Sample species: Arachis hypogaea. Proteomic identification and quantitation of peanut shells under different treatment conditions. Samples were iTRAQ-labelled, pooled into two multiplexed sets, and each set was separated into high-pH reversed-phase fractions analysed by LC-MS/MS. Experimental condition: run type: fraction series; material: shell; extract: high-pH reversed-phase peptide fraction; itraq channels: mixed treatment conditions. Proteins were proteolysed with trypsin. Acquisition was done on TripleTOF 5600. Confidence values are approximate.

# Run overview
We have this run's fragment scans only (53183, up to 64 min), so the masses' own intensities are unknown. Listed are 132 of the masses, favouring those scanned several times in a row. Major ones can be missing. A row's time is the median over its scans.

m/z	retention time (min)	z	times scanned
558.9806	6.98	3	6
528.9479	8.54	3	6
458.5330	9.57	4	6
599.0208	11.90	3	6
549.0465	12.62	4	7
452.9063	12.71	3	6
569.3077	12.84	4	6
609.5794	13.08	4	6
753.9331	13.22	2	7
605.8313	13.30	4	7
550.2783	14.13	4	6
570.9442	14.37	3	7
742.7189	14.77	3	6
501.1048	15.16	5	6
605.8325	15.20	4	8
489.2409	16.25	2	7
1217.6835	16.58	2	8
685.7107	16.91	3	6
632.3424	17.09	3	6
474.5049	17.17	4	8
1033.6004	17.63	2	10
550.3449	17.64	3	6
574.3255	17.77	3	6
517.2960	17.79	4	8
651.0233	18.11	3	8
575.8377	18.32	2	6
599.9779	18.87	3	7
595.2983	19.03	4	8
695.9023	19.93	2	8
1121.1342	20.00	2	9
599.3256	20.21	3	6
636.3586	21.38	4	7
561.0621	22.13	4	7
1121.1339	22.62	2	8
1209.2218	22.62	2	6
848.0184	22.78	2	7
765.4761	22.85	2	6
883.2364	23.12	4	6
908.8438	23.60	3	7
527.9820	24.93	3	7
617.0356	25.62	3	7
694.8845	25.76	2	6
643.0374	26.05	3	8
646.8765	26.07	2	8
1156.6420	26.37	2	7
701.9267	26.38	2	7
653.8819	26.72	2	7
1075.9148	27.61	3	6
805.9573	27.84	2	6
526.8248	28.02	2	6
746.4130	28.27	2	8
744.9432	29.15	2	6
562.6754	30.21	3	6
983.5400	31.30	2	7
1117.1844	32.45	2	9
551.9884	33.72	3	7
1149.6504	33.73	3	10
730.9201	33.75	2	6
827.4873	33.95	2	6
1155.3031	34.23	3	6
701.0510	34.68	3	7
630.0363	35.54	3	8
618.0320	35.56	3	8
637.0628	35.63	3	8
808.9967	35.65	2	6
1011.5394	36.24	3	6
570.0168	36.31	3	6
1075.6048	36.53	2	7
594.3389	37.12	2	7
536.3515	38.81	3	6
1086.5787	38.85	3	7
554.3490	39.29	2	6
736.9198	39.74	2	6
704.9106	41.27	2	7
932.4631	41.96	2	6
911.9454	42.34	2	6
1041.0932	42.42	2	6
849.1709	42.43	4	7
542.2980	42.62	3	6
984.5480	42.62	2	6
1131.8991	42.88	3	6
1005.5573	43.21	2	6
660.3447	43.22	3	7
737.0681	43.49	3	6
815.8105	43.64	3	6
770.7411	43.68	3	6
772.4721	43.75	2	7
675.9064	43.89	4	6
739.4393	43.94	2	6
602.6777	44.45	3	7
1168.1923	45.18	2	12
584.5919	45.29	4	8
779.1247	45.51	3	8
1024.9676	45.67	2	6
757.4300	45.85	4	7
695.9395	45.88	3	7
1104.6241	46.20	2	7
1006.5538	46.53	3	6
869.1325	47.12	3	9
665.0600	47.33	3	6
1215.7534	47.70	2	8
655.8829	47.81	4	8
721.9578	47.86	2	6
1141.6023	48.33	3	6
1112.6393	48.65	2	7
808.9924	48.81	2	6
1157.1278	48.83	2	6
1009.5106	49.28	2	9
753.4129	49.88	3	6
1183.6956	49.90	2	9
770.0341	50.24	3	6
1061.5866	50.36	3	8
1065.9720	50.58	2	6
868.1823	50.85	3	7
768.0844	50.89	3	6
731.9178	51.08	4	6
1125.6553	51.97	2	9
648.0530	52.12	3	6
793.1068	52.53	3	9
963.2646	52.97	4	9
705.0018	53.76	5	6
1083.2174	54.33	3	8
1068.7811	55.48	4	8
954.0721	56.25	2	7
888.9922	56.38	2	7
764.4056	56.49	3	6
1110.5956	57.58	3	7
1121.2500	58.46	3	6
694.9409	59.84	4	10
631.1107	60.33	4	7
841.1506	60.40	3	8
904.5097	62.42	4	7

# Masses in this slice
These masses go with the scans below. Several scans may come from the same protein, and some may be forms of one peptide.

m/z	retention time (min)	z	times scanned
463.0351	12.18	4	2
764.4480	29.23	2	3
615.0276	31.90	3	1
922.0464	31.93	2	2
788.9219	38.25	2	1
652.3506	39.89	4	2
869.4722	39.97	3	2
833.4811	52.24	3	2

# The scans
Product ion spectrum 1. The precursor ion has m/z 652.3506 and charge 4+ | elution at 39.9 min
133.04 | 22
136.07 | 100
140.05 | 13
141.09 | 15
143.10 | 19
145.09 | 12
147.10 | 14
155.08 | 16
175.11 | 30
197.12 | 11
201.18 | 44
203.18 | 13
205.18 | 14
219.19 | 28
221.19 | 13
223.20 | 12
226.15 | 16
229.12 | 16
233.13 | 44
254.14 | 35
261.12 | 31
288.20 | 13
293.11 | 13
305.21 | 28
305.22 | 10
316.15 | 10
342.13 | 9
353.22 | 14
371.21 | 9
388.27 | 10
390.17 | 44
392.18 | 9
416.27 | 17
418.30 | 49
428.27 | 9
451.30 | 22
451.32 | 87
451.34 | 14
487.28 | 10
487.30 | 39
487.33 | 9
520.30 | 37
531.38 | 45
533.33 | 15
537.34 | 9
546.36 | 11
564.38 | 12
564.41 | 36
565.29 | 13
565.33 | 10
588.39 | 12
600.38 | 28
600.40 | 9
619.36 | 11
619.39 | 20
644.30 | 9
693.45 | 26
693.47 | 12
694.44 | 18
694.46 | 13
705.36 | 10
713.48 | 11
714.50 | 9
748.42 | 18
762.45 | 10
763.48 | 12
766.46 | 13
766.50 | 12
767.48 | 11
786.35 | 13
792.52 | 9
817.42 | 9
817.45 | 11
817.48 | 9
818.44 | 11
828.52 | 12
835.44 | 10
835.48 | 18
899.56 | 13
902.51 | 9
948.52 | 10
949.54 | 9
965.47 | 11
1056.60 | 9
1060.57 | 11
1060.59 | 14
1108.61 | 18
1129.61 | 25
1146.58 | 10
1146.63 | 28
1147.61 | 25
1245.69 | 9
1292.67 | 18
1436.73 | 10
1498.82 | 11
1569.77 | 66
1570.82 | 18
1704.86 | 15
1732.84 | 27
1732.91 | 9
Sequence: [iTRAQ8plex]-SQVESLC[Carbamidomethyl]PGVVSC[Carbamidomethyl]ADILAVAAR
Estimated probability: 0.90
Other candidates: none
Peak labels:
mz,ion
416.27,y4
487.30,y5
520.30,b2
565.29,y11-NH3++
600.38,y6
619.36,b3
713.48,y7
748.42,b4
817.45,b5-H2O
835.44,b5
948.52,b6
1146.58,y11
1498.82,y15

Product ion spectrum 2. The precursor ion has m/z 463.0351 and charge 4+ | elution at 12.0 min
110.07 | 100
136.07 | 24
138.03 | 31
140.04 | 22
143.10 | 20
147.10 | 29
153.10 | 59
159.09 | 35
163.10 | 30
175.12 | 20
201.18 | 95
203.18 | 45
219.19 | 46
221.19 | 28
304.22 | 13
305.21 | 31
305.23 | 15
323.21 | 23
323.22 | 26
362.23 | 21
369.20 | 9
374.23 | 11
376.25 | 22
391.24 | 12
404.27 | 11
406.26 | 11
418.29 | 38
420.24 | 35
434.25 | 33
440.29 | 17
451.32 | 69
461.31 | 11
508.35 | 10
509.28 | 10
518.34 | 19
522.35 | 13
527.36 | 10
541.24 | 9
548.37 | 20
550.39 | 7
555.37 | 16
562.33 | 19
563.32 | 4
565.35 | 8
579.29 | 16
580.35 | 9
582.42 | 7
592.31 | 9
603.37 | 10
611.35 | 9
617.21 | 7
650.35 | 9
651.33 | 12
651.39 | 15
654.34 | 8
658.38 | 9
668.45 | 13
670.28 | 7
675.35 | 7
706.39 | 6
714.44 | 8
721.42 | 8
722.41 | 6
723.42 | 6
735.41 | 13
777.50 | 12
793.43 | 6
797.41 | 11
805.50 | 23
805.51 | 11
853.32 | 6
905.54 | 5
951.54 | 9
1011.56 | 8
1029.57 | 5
Sequence: [iTRAQ8plex]-LHLHVPAGATPK[iTRAQ8plex]
Estimated probability: 0.90
Other candidates: none
Peak labels:
mz,ion
418.29,b1
451.32,y1
527.36,a2
548.37,y2
555.37,b2
565.35,b8++
651.39,b10++
668.45,b3
777.50,a4
805.50,b4

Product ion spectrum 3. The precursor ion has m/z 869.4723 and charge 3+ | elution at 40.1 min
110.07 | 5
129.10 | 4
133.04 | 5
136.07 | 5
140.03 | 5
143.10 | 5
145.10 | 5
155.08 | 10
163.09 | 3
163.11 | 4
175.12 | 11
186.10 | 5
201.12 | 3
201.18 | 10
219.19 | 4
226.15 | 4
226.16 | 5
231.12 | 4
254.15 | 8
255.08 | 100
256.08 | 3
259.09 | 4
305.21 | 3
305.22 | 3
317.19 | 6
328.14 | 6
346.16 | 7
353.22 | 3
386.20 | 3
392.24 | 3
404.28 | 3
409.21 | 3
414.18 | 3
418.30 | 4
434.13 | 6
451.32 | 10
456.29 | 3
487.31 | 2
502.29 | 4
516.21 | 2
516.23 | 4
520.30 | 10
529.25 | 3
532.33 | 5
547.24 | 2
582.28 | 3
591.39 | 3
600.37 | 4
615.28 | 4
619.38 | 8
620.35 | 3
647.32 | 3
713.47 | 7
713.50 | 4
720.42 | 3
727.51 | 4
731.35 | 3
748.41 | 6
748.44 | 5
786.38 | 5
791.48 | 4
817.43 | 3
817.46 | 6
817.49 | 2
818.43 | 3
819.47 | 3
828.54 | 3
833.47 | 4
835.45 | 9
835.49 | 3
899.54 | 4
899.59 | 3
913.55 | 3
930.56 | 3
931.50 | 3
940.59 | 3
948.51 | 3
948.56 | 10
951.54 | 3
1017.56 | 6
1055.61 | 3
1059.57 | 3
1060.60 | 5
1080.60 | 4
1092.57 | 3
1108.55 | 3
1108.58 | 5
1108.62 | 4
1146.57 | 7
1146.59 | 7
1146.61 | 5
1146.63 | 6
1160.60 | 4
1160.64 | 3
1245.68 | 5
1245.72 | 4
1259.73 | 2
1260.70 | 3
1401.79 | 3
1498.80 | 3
Same neutral mass as scan 1, at another charge and at about the same time. Shared peaks include scan 1's b3, b4, b5, y5, y6, y7, y11 and y15.
Sequence: [iTRAQ8plex]-SQVESLC[Carbamidomethyl]PGVVSC[Carbamidomethyl]ADILAVAAR
Estimated probability: 0.99
Other candidates: none
Peak labels:
mz,ion
317.19,y3
392.24,b1
487.31,y5
502.29,b2-H2O
520.30,b2
600.37,y6
619.38,b3
713.47,y7
720.42,a4
748.41,b4
817.43,b5-H2O
818.43,b5-NH3
835.45,b5
899.54,y9
931.50,b6-NH3
1059.57,y10
1108.55,b7
1146.59,y11
1245.68,y12
1498.80,y15

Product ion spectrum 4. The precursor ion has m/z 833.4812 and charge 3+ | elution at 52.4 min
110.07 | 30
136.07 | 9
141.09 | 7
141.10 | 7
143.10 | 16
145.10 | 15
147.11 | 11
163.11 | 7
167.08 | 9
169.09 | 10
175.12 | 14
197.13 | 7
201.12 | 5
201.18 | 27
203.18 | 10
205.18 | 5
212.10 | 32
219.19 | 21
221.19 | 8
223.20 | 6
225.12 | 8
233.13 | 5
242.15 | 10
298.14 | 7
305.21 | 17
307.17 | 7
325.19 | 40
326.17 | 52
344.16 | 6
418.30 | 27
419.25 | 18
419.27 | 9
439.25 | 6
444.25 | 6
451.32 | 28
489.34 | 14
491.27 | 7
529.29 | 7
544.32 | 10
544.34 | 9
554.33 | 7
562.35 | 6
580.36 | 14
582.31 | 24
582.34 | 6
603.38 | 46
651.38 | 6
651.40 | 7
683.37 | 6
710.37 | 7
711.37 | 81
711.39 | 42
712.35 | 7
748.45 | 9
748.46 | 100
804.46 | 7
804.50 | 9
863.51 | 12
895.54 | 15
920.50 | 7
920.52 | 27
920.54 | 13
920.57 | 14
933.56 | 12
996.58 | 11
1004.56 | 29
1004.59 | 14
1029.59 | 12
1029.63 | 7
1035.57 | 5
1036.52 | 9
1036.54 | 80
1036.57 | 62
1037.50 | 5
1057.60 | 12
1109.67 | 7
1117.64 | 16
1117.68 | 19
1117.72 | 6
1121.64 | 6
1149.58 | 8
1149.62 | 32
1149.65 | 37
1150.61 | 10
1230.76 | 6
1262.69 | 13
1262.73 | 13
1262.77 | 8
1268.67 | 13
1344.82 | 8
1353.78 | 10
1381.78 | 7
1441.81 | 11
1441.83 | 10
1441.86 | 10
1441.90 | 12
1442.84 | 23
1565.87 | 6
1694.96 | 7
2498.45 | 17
Sequence: [iTRAQ8plex]-IANPYGHPNILAEFIAGQLR
Estimated probability: 0.99
Other candidates: none
Peak labels:
mz,ion
136.07,imm. Y
175.12,y1
418.30,b1
489.34,b2
529.29,b7++
544.32,y5
603.38,b3
804.46,y7
863.51,b5
920.52,b6
1004.56,y9
1117.64,y10
1268.67,b9
1441.81,y13
1565.87,b12
Apparently also in the isolation window: [iTRAQ8plex]-NYEPLDLIQLTFPAEK[iTRAQ8plex]/3 at m/z 833.82, with y1 451.32, y2 580.36, y3 651.40, b3 711.37, b6 1036.52, b8 1262.69

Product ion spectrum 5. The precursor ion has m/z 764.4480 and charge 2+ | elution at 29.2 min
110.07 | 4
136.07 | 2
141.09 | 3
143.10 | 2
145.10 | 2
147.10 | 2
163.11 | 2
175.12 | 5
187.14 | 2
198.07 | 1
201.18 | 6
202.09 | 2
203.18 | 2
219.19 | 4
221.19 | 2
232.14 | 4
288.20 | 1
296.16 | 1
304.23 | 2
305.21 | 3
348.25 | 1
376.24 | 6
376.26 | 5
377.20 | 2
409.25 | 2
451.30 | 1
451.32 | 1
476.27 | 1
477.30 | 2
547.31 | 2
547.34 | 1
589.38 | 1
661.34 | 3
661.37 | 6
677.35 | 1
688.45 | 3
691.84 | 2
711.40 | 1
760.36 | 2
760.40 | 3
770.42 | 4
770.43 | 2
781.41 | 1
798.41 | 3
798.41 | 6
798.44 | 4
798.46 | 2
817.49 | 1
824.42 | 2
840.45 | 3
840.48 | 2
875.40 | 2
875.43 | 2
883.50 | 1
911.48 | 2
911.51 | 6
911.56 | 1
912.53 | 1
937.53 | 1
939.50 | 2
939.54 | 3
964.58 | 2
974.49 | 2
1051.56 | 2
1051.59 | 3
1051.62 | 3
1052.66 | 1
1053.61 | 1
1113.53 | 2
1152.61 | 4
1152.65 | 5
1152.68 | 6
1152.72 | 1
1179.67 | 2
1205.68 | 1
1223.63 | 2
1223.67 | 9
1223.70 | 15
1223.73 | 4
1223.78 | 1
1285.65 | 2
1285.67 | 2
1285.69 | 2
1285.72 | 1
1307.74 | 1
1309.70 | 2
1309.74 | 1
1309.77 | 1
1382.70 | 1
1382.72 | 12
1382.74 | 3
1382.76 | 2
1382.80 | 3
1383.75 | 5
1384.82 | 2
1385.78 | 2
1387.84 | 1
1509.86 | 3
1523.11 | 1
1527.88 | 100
Sequence: [iTRAQ8plex]-ATSFEVISTLR
Estimated probability: 0.90
Other candidates: none
Peak labels:
mz,ion
288.20,y2
348.25,a1
376.26,b1
409.25,y7++
477.30,b2
688.45,y6
711.40,b4
817.49,y7
840.45,b5
939.50,b6
1051.59,y9
1152.61,y10
1527.88,p

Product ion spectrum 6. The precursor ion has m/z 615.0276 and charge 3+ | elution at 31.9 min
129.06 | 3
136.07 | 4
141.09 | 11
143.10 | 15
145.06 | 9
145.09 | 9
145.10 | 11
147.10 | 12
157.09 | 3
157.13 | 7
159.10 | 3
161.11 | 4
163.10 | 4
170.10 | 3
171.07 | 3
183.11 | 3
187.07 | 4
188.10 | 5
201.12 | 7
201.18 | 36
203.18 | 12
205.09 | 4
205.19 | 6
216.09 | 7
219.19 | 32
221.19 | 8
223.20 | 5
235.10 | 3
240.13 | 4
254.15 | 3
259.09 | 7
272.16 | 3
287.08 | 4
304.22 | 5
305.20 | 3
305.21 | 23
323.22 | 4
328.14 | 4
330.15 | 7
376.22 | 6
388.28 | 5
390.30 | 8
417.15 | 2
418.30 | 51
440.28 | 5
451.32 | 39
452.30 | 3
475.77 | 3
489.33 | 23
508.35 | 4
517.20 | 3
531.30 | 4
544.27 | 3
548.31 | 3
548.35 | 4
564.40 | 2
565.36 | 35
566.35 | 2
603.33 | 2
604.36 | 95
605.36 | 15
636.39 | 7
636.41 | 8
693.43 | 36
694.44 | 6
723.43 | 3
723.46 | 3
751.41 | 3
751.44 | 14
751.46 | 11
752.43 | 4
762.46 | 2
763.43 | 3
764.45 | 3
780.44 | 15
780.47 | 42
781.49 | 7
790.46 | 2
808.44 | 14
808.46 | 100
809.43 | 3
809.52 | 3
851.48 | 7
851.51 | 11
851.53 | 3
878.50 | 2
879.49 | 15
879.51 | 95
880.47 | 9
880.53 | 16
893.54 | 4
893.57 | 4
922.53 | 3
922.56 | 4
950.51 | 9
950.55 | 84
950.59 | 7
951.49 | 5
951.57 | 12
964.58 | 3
Sequence: [iTRAQ8plex]-LADFGAAISGANK[iTRAQ8plex]
Estimated probability: 0.99
Other candidates: none
Peak labels:
mz,ion
272.16,int(AIS)
390.30,a1
418.30,b1
451.32,y1
489.33,b2
565.36,y2
604.36,b3
636.39,y3
693.43,y4
751.44,b4
762.46,y5-H2O
763.43,y5-NH3
780.47,y5
808.44,b5
879.49,b6
893.54,y6
922.53,a7
950.51,b7
964.58,y7

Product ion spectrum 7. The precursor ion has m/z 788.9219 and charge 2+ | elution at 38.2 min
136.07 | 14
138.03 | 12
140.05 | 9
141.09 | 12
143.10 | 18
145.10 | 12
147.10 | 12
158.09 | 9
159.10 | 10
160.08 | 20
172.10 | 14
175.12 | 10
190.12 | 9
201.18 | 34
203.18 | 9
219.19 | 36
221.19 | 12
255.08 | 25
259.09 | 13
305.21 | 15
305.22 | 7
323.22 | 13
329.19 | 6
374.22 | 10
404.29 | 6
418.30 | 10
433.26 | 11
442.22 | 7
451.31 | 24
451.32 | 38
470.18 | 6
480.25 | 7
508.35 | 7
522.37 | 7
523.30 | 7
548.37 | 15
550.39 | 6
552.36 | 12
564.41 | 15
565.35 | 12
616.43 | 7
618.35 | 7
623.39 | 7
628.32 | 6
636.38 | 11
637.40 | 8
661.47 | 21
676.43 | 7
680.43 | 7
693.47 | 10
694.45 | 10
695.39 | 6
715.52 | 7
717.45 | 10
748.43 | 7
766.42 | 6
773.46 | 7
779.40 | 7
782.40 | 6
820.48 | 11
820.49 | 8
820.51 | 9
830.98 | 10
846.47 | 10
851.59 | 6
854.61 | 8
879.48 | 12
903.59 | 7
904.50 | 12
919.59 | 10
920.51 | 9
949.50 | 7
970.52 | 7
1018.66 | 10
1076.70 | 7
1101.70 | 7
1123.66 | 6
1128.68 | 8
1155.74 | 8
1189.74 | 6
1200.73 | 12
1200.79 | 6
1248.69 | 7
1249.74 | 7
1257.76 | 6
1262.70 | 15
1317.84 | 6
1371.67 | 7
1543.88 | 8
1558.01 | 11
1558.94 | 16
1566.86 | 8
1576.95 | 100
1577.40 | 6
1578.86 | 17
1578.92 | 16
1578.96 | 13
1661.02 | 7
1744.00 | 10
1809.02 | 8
Sequence: unidentified

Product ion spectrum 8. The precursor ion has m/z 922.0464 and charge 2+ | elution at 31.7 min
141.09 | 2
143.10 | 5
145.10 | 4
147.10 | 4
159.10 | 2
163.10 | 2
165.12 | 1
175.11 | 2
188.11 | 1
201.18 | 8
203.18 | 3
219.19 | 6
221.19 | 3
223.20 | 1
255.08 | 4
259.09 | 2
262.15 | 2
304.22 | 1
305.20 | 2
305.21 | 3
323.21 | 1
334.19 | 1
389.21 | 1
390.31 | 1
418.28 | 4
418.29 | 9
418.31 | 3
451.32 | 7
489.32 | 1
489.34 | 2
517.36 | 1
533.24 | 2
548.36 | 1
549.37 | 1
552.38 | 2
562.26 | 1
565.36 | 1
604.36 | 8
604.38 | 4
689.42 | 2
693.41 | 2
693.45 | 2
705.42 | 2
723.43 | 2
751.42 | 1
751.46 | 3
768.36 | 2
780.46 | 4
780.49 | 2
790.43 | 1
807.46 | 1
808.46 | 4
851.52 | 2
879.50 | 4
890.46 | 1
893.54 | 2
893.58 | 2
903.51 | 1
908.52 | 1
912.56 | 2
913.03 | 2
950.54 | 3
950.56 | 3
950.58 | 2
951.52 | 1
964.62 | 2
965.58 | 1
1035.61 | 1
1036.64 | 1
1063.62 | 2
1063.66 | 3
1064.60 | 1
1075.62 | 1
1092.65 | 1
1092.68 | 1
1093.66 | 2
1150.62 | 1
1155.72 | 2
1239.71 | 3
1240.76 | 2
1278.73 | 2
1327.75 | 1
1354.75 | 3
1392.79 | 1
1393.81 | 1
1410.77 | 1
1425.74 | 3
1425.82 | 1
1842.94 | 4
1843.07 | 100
Same neutral mass as scan 6, at another charge and at about the same time. Shared peaks include that scan's b4, b5, b6, y1, y2, y4, y5 and y6.
Sequence: [iTRAQ8plex]-LADFGAAISGANK[iTRAQ8plex]
Estimated probability: 0.99
Other candidates: none
Peak labels:
mz,ion
305.21,cleaved tag
390.31,a1
418.29,b1
451.32,y1
489.34,b2
565.36,y2
604.36,b3
693.41,y4
723.43,a4
751.42,b4
780.46,y5
790.43,b5-H2O
808.46,b5
879.50,b6
893.54,y6
913.03,p-H2O++
950.54,b7
1035.61,y8
1063.62,b8
1075.62,y9-NH3
1092.65,y9
1150.62,b9
1239.71,y10
1354.75,y11
1425.74,y12
1843.07,p

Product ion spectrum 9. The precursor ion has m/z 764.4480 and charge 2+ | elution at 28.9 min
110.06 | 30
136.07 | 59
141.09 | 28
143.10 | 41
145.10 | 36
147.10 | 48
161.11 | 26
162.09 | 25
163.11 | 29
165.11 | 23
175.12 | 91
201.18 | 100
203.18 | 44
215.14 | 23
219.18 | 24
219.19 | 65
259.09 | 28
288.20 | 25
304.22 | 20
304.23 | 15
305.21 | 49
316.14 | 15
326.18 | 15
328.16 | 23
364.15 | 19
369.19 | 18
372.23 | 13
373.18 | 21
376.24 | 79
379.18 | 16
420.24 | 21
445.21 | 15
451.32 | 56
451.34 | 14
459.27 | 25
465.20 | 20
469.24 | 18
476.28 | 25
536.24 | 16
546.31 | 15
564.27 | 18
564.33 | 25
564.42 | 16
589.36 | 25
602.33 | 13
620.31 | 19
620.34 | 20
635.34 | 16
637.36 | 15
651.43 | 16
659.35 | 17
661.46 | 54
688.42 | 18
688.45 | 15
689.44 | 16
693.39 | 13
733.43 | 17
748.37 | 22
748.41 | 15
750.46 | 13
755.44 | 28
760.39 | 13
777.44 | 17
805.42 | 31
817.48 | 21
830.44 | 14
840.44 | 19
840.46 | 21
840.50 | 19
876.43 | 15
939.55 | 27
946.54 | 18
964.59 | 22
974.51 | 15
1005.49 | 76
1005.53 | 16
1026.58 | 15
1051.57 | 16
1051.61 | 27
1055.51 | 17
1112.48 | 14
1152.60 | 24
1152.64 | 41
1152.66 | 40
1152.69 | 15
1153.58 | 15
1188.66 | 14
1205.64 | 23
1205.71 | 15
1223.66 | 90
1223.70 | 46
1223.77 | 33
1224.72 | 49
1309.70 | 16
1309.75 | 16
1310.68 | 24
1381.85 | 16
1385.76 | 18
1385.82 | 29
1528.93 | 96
Sequence: [iTRAQ8plex]-ATSFEVISTLR
Estimated probability: 0.90
Other candidates: none
Peak labels:
mz,ion
175.12,y1
305.21,cleaved tag
372.23,y3-NH3
476.28,y4
546.31,b3-H2O
564.33,b3
589.36,y5
688.42,y6
693.39,b4-H2O
755.44,p-H2O++
817.48,y7
840.44,b5
946.54,y8-H2O
1051.57,y9
1152.64,y10

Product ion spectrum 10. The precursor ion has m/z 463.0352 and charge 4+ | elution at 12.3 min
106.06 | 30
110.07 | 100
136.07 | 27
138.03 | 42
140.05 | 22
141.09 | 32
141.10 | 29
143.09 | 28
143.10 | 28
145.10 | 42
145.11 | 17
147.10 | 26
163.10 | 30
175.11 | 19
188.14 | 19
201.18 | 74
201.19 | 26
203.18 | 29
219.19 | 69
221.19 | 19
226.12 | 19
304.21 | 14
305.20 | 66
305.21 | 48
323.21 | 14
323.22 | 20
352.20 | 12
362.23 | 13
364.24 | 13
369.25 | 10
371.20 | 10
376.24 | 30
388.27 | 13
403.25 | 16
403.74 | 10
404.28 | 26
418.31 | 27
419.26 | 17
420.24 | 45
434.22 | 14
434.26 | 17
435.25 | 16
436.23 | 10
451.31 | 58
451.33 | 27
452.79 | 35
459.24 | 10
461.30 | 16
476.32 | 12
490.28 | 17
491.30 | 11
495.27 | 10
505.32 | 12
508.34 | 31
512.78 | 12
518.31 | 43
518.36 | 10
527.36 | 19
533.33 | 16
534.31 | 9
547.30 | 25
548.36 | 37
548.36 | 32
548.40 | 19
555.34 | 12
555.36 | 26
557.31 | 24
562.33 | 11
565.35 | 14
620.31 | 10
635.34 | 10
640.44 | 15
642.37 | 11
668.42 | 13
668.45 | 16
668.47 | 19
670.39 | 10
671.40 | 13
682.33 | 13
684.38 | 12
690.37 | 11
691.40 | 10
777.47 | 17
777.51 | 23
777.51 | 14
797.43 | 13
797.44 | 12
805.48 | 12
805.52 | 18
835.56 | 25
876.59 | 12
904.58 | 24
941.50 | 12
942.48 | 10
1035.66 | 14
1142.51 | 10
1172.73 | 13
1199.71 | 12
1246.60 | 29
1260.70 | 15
The same precursor as scan 2 and at about the same time. Recurring here: that scan's b2, b3, b8++, y1 and y2.
Sequence: [iTRAQ8plex]-LHLHVPAGATPK[iTRAQ8plex]
Estimated probability: 0.90
Other candidates: none
Peak labels:
mz,ion
403.25,b4++
451.31,y1
452.79,b5++
527.36,a2
548.36,y2
555.36,b2
565.35,b8++
640.44,a3
642.37,b10-H2O++
668.45,b3
777.47,y5
904.58,b5

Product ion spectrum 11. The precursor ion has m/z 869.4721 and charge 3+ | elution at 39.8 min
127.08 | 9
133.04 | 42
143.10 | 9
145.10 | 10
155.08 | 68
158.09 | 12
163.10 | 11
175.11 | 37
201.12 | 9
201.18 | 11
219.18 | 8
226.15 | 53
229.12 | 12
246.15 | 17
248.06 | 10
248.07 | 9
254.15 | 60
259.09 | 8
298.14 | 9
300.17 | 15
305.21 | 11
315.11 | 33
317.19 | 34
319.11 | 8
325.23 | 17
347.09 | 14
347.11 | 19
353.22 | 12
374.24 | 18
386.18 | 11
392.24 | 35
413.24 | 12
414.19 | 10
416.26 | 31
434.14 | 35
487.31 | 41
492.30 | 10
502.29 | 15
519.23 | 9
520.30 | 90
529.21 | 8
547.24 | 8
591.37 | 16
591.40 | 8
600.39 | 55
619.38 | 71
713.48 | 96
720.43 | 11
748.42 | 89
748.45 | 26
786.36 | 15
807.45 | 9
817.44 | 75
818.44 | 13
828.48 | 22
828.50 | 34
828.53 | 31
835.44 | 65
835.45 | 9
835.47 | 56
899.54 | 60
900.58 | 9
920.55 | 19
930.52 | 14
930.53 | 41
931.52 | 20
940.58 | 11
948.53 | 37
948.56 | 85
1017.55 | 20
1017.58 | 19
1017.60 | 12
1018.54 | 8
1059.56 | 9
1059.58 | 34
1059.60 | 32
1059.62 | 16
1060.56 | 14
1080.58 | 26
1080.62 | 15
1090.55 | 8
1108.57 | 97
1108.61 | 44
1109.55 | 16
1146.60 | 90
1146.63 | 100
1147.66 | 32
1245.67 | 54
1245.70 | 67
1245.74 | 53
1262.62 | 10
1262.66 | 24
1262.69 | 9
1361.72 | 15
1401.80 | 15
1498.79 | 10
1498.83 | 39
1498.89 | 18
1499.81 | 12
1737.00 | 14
Same precursor as scan 3 and at about the same time. Shared peaks include that scan's y5, y6, y7, y9, y10, y11, y12 and y15.
Sequence: [iTRAQ8plex]-SQVESLC[Carbamidomethyl]PGVVSC[Carbamidomethyl]ADILAVAAR
Estimated probability: 0.99
Other candidates: none
Peak labels:
mz,ion
246.15,y2
300.17,y3-NH3
315.11,int(C[Carbamidomethyl]PG)
317.19,y3
319.11,int(SC[Carbamidomethyl]A)
392.24,b1
413.24,int(ADIL)
416.26,y4
434.14,int(SC[Carbamidomethyl]AD)
487.31,y5
492.30,a2
502.29,b2-H2O
520.30,b2
591.37,a3
600.39,y6
619.38,b3
713.48,y7
748.42,b4
817.44,b5-H2O
828.50,y8
835.45,b5
899.54,y9
930.52,b6-H2O
948.53,b6
1059.56,y10
1090.55,b7-H2O
1108.57,b7
1146.60,y11
1245.67,y12
1262.62,b9
1361.72,b10
1498.79,y15
1499.81,y15 isotope

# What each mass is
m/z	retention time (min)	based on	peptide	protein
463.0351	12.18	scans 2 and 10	[iTRAQ8plex]-LHLHVPAGATPK[iTRAQ8plex]	Lon protease homolog, mitochondrial (A0A444XK44)
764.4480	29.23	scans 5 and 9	[iTRAQ8plex]-ATSFEVISTLR	Lon protease homolog, mitochondrial (A0A444XK44)
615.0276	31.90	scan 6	[iTRAQ8plex]-LADFGAAISGANK[iTRAQ8plex]	Lon protease homolog, mitochondrial (A0A444XK44)
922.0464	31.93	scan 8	[iTRAQ8plex]-LADFGAAISGANK[iTRAQ8plex]	Lon protease homolog, mitochondrial (A0A444XK44)
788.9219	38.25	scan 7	not assigned	-
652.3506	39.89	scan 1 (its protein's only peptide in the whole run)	[iTRAQ8plex]-SQVESLC[Carbamidomethyl]PGVVSC[Carbamidomethyl]ADILAVAAR	PNC1 (rests on one peptide)
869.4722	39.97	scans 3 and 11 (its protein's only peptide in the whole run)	[iTRAQ8plex]-SQVESLC[Carbamidomethyl]PGVVSC[Carbamidomethyl]ADILAVAAR	PNC1 (rests on one peptide)
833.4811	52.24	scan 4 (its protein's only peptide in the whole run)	[iTRAQ8plex]-IANPYGHPNILAEFIAGQLR	Small ribosomal subunit protein uS19c (A0A445BQ34) (rests on one peptide)

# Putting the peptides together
- Scans 2, 5, 6, 8, 9 and 10: 3 peptides of Lon protease homolog, mitochondrial (Ahy_B09g096340, A0A444XK44). These scans cover residues 243-253, 281-293 and 874-885 of its 995 residues.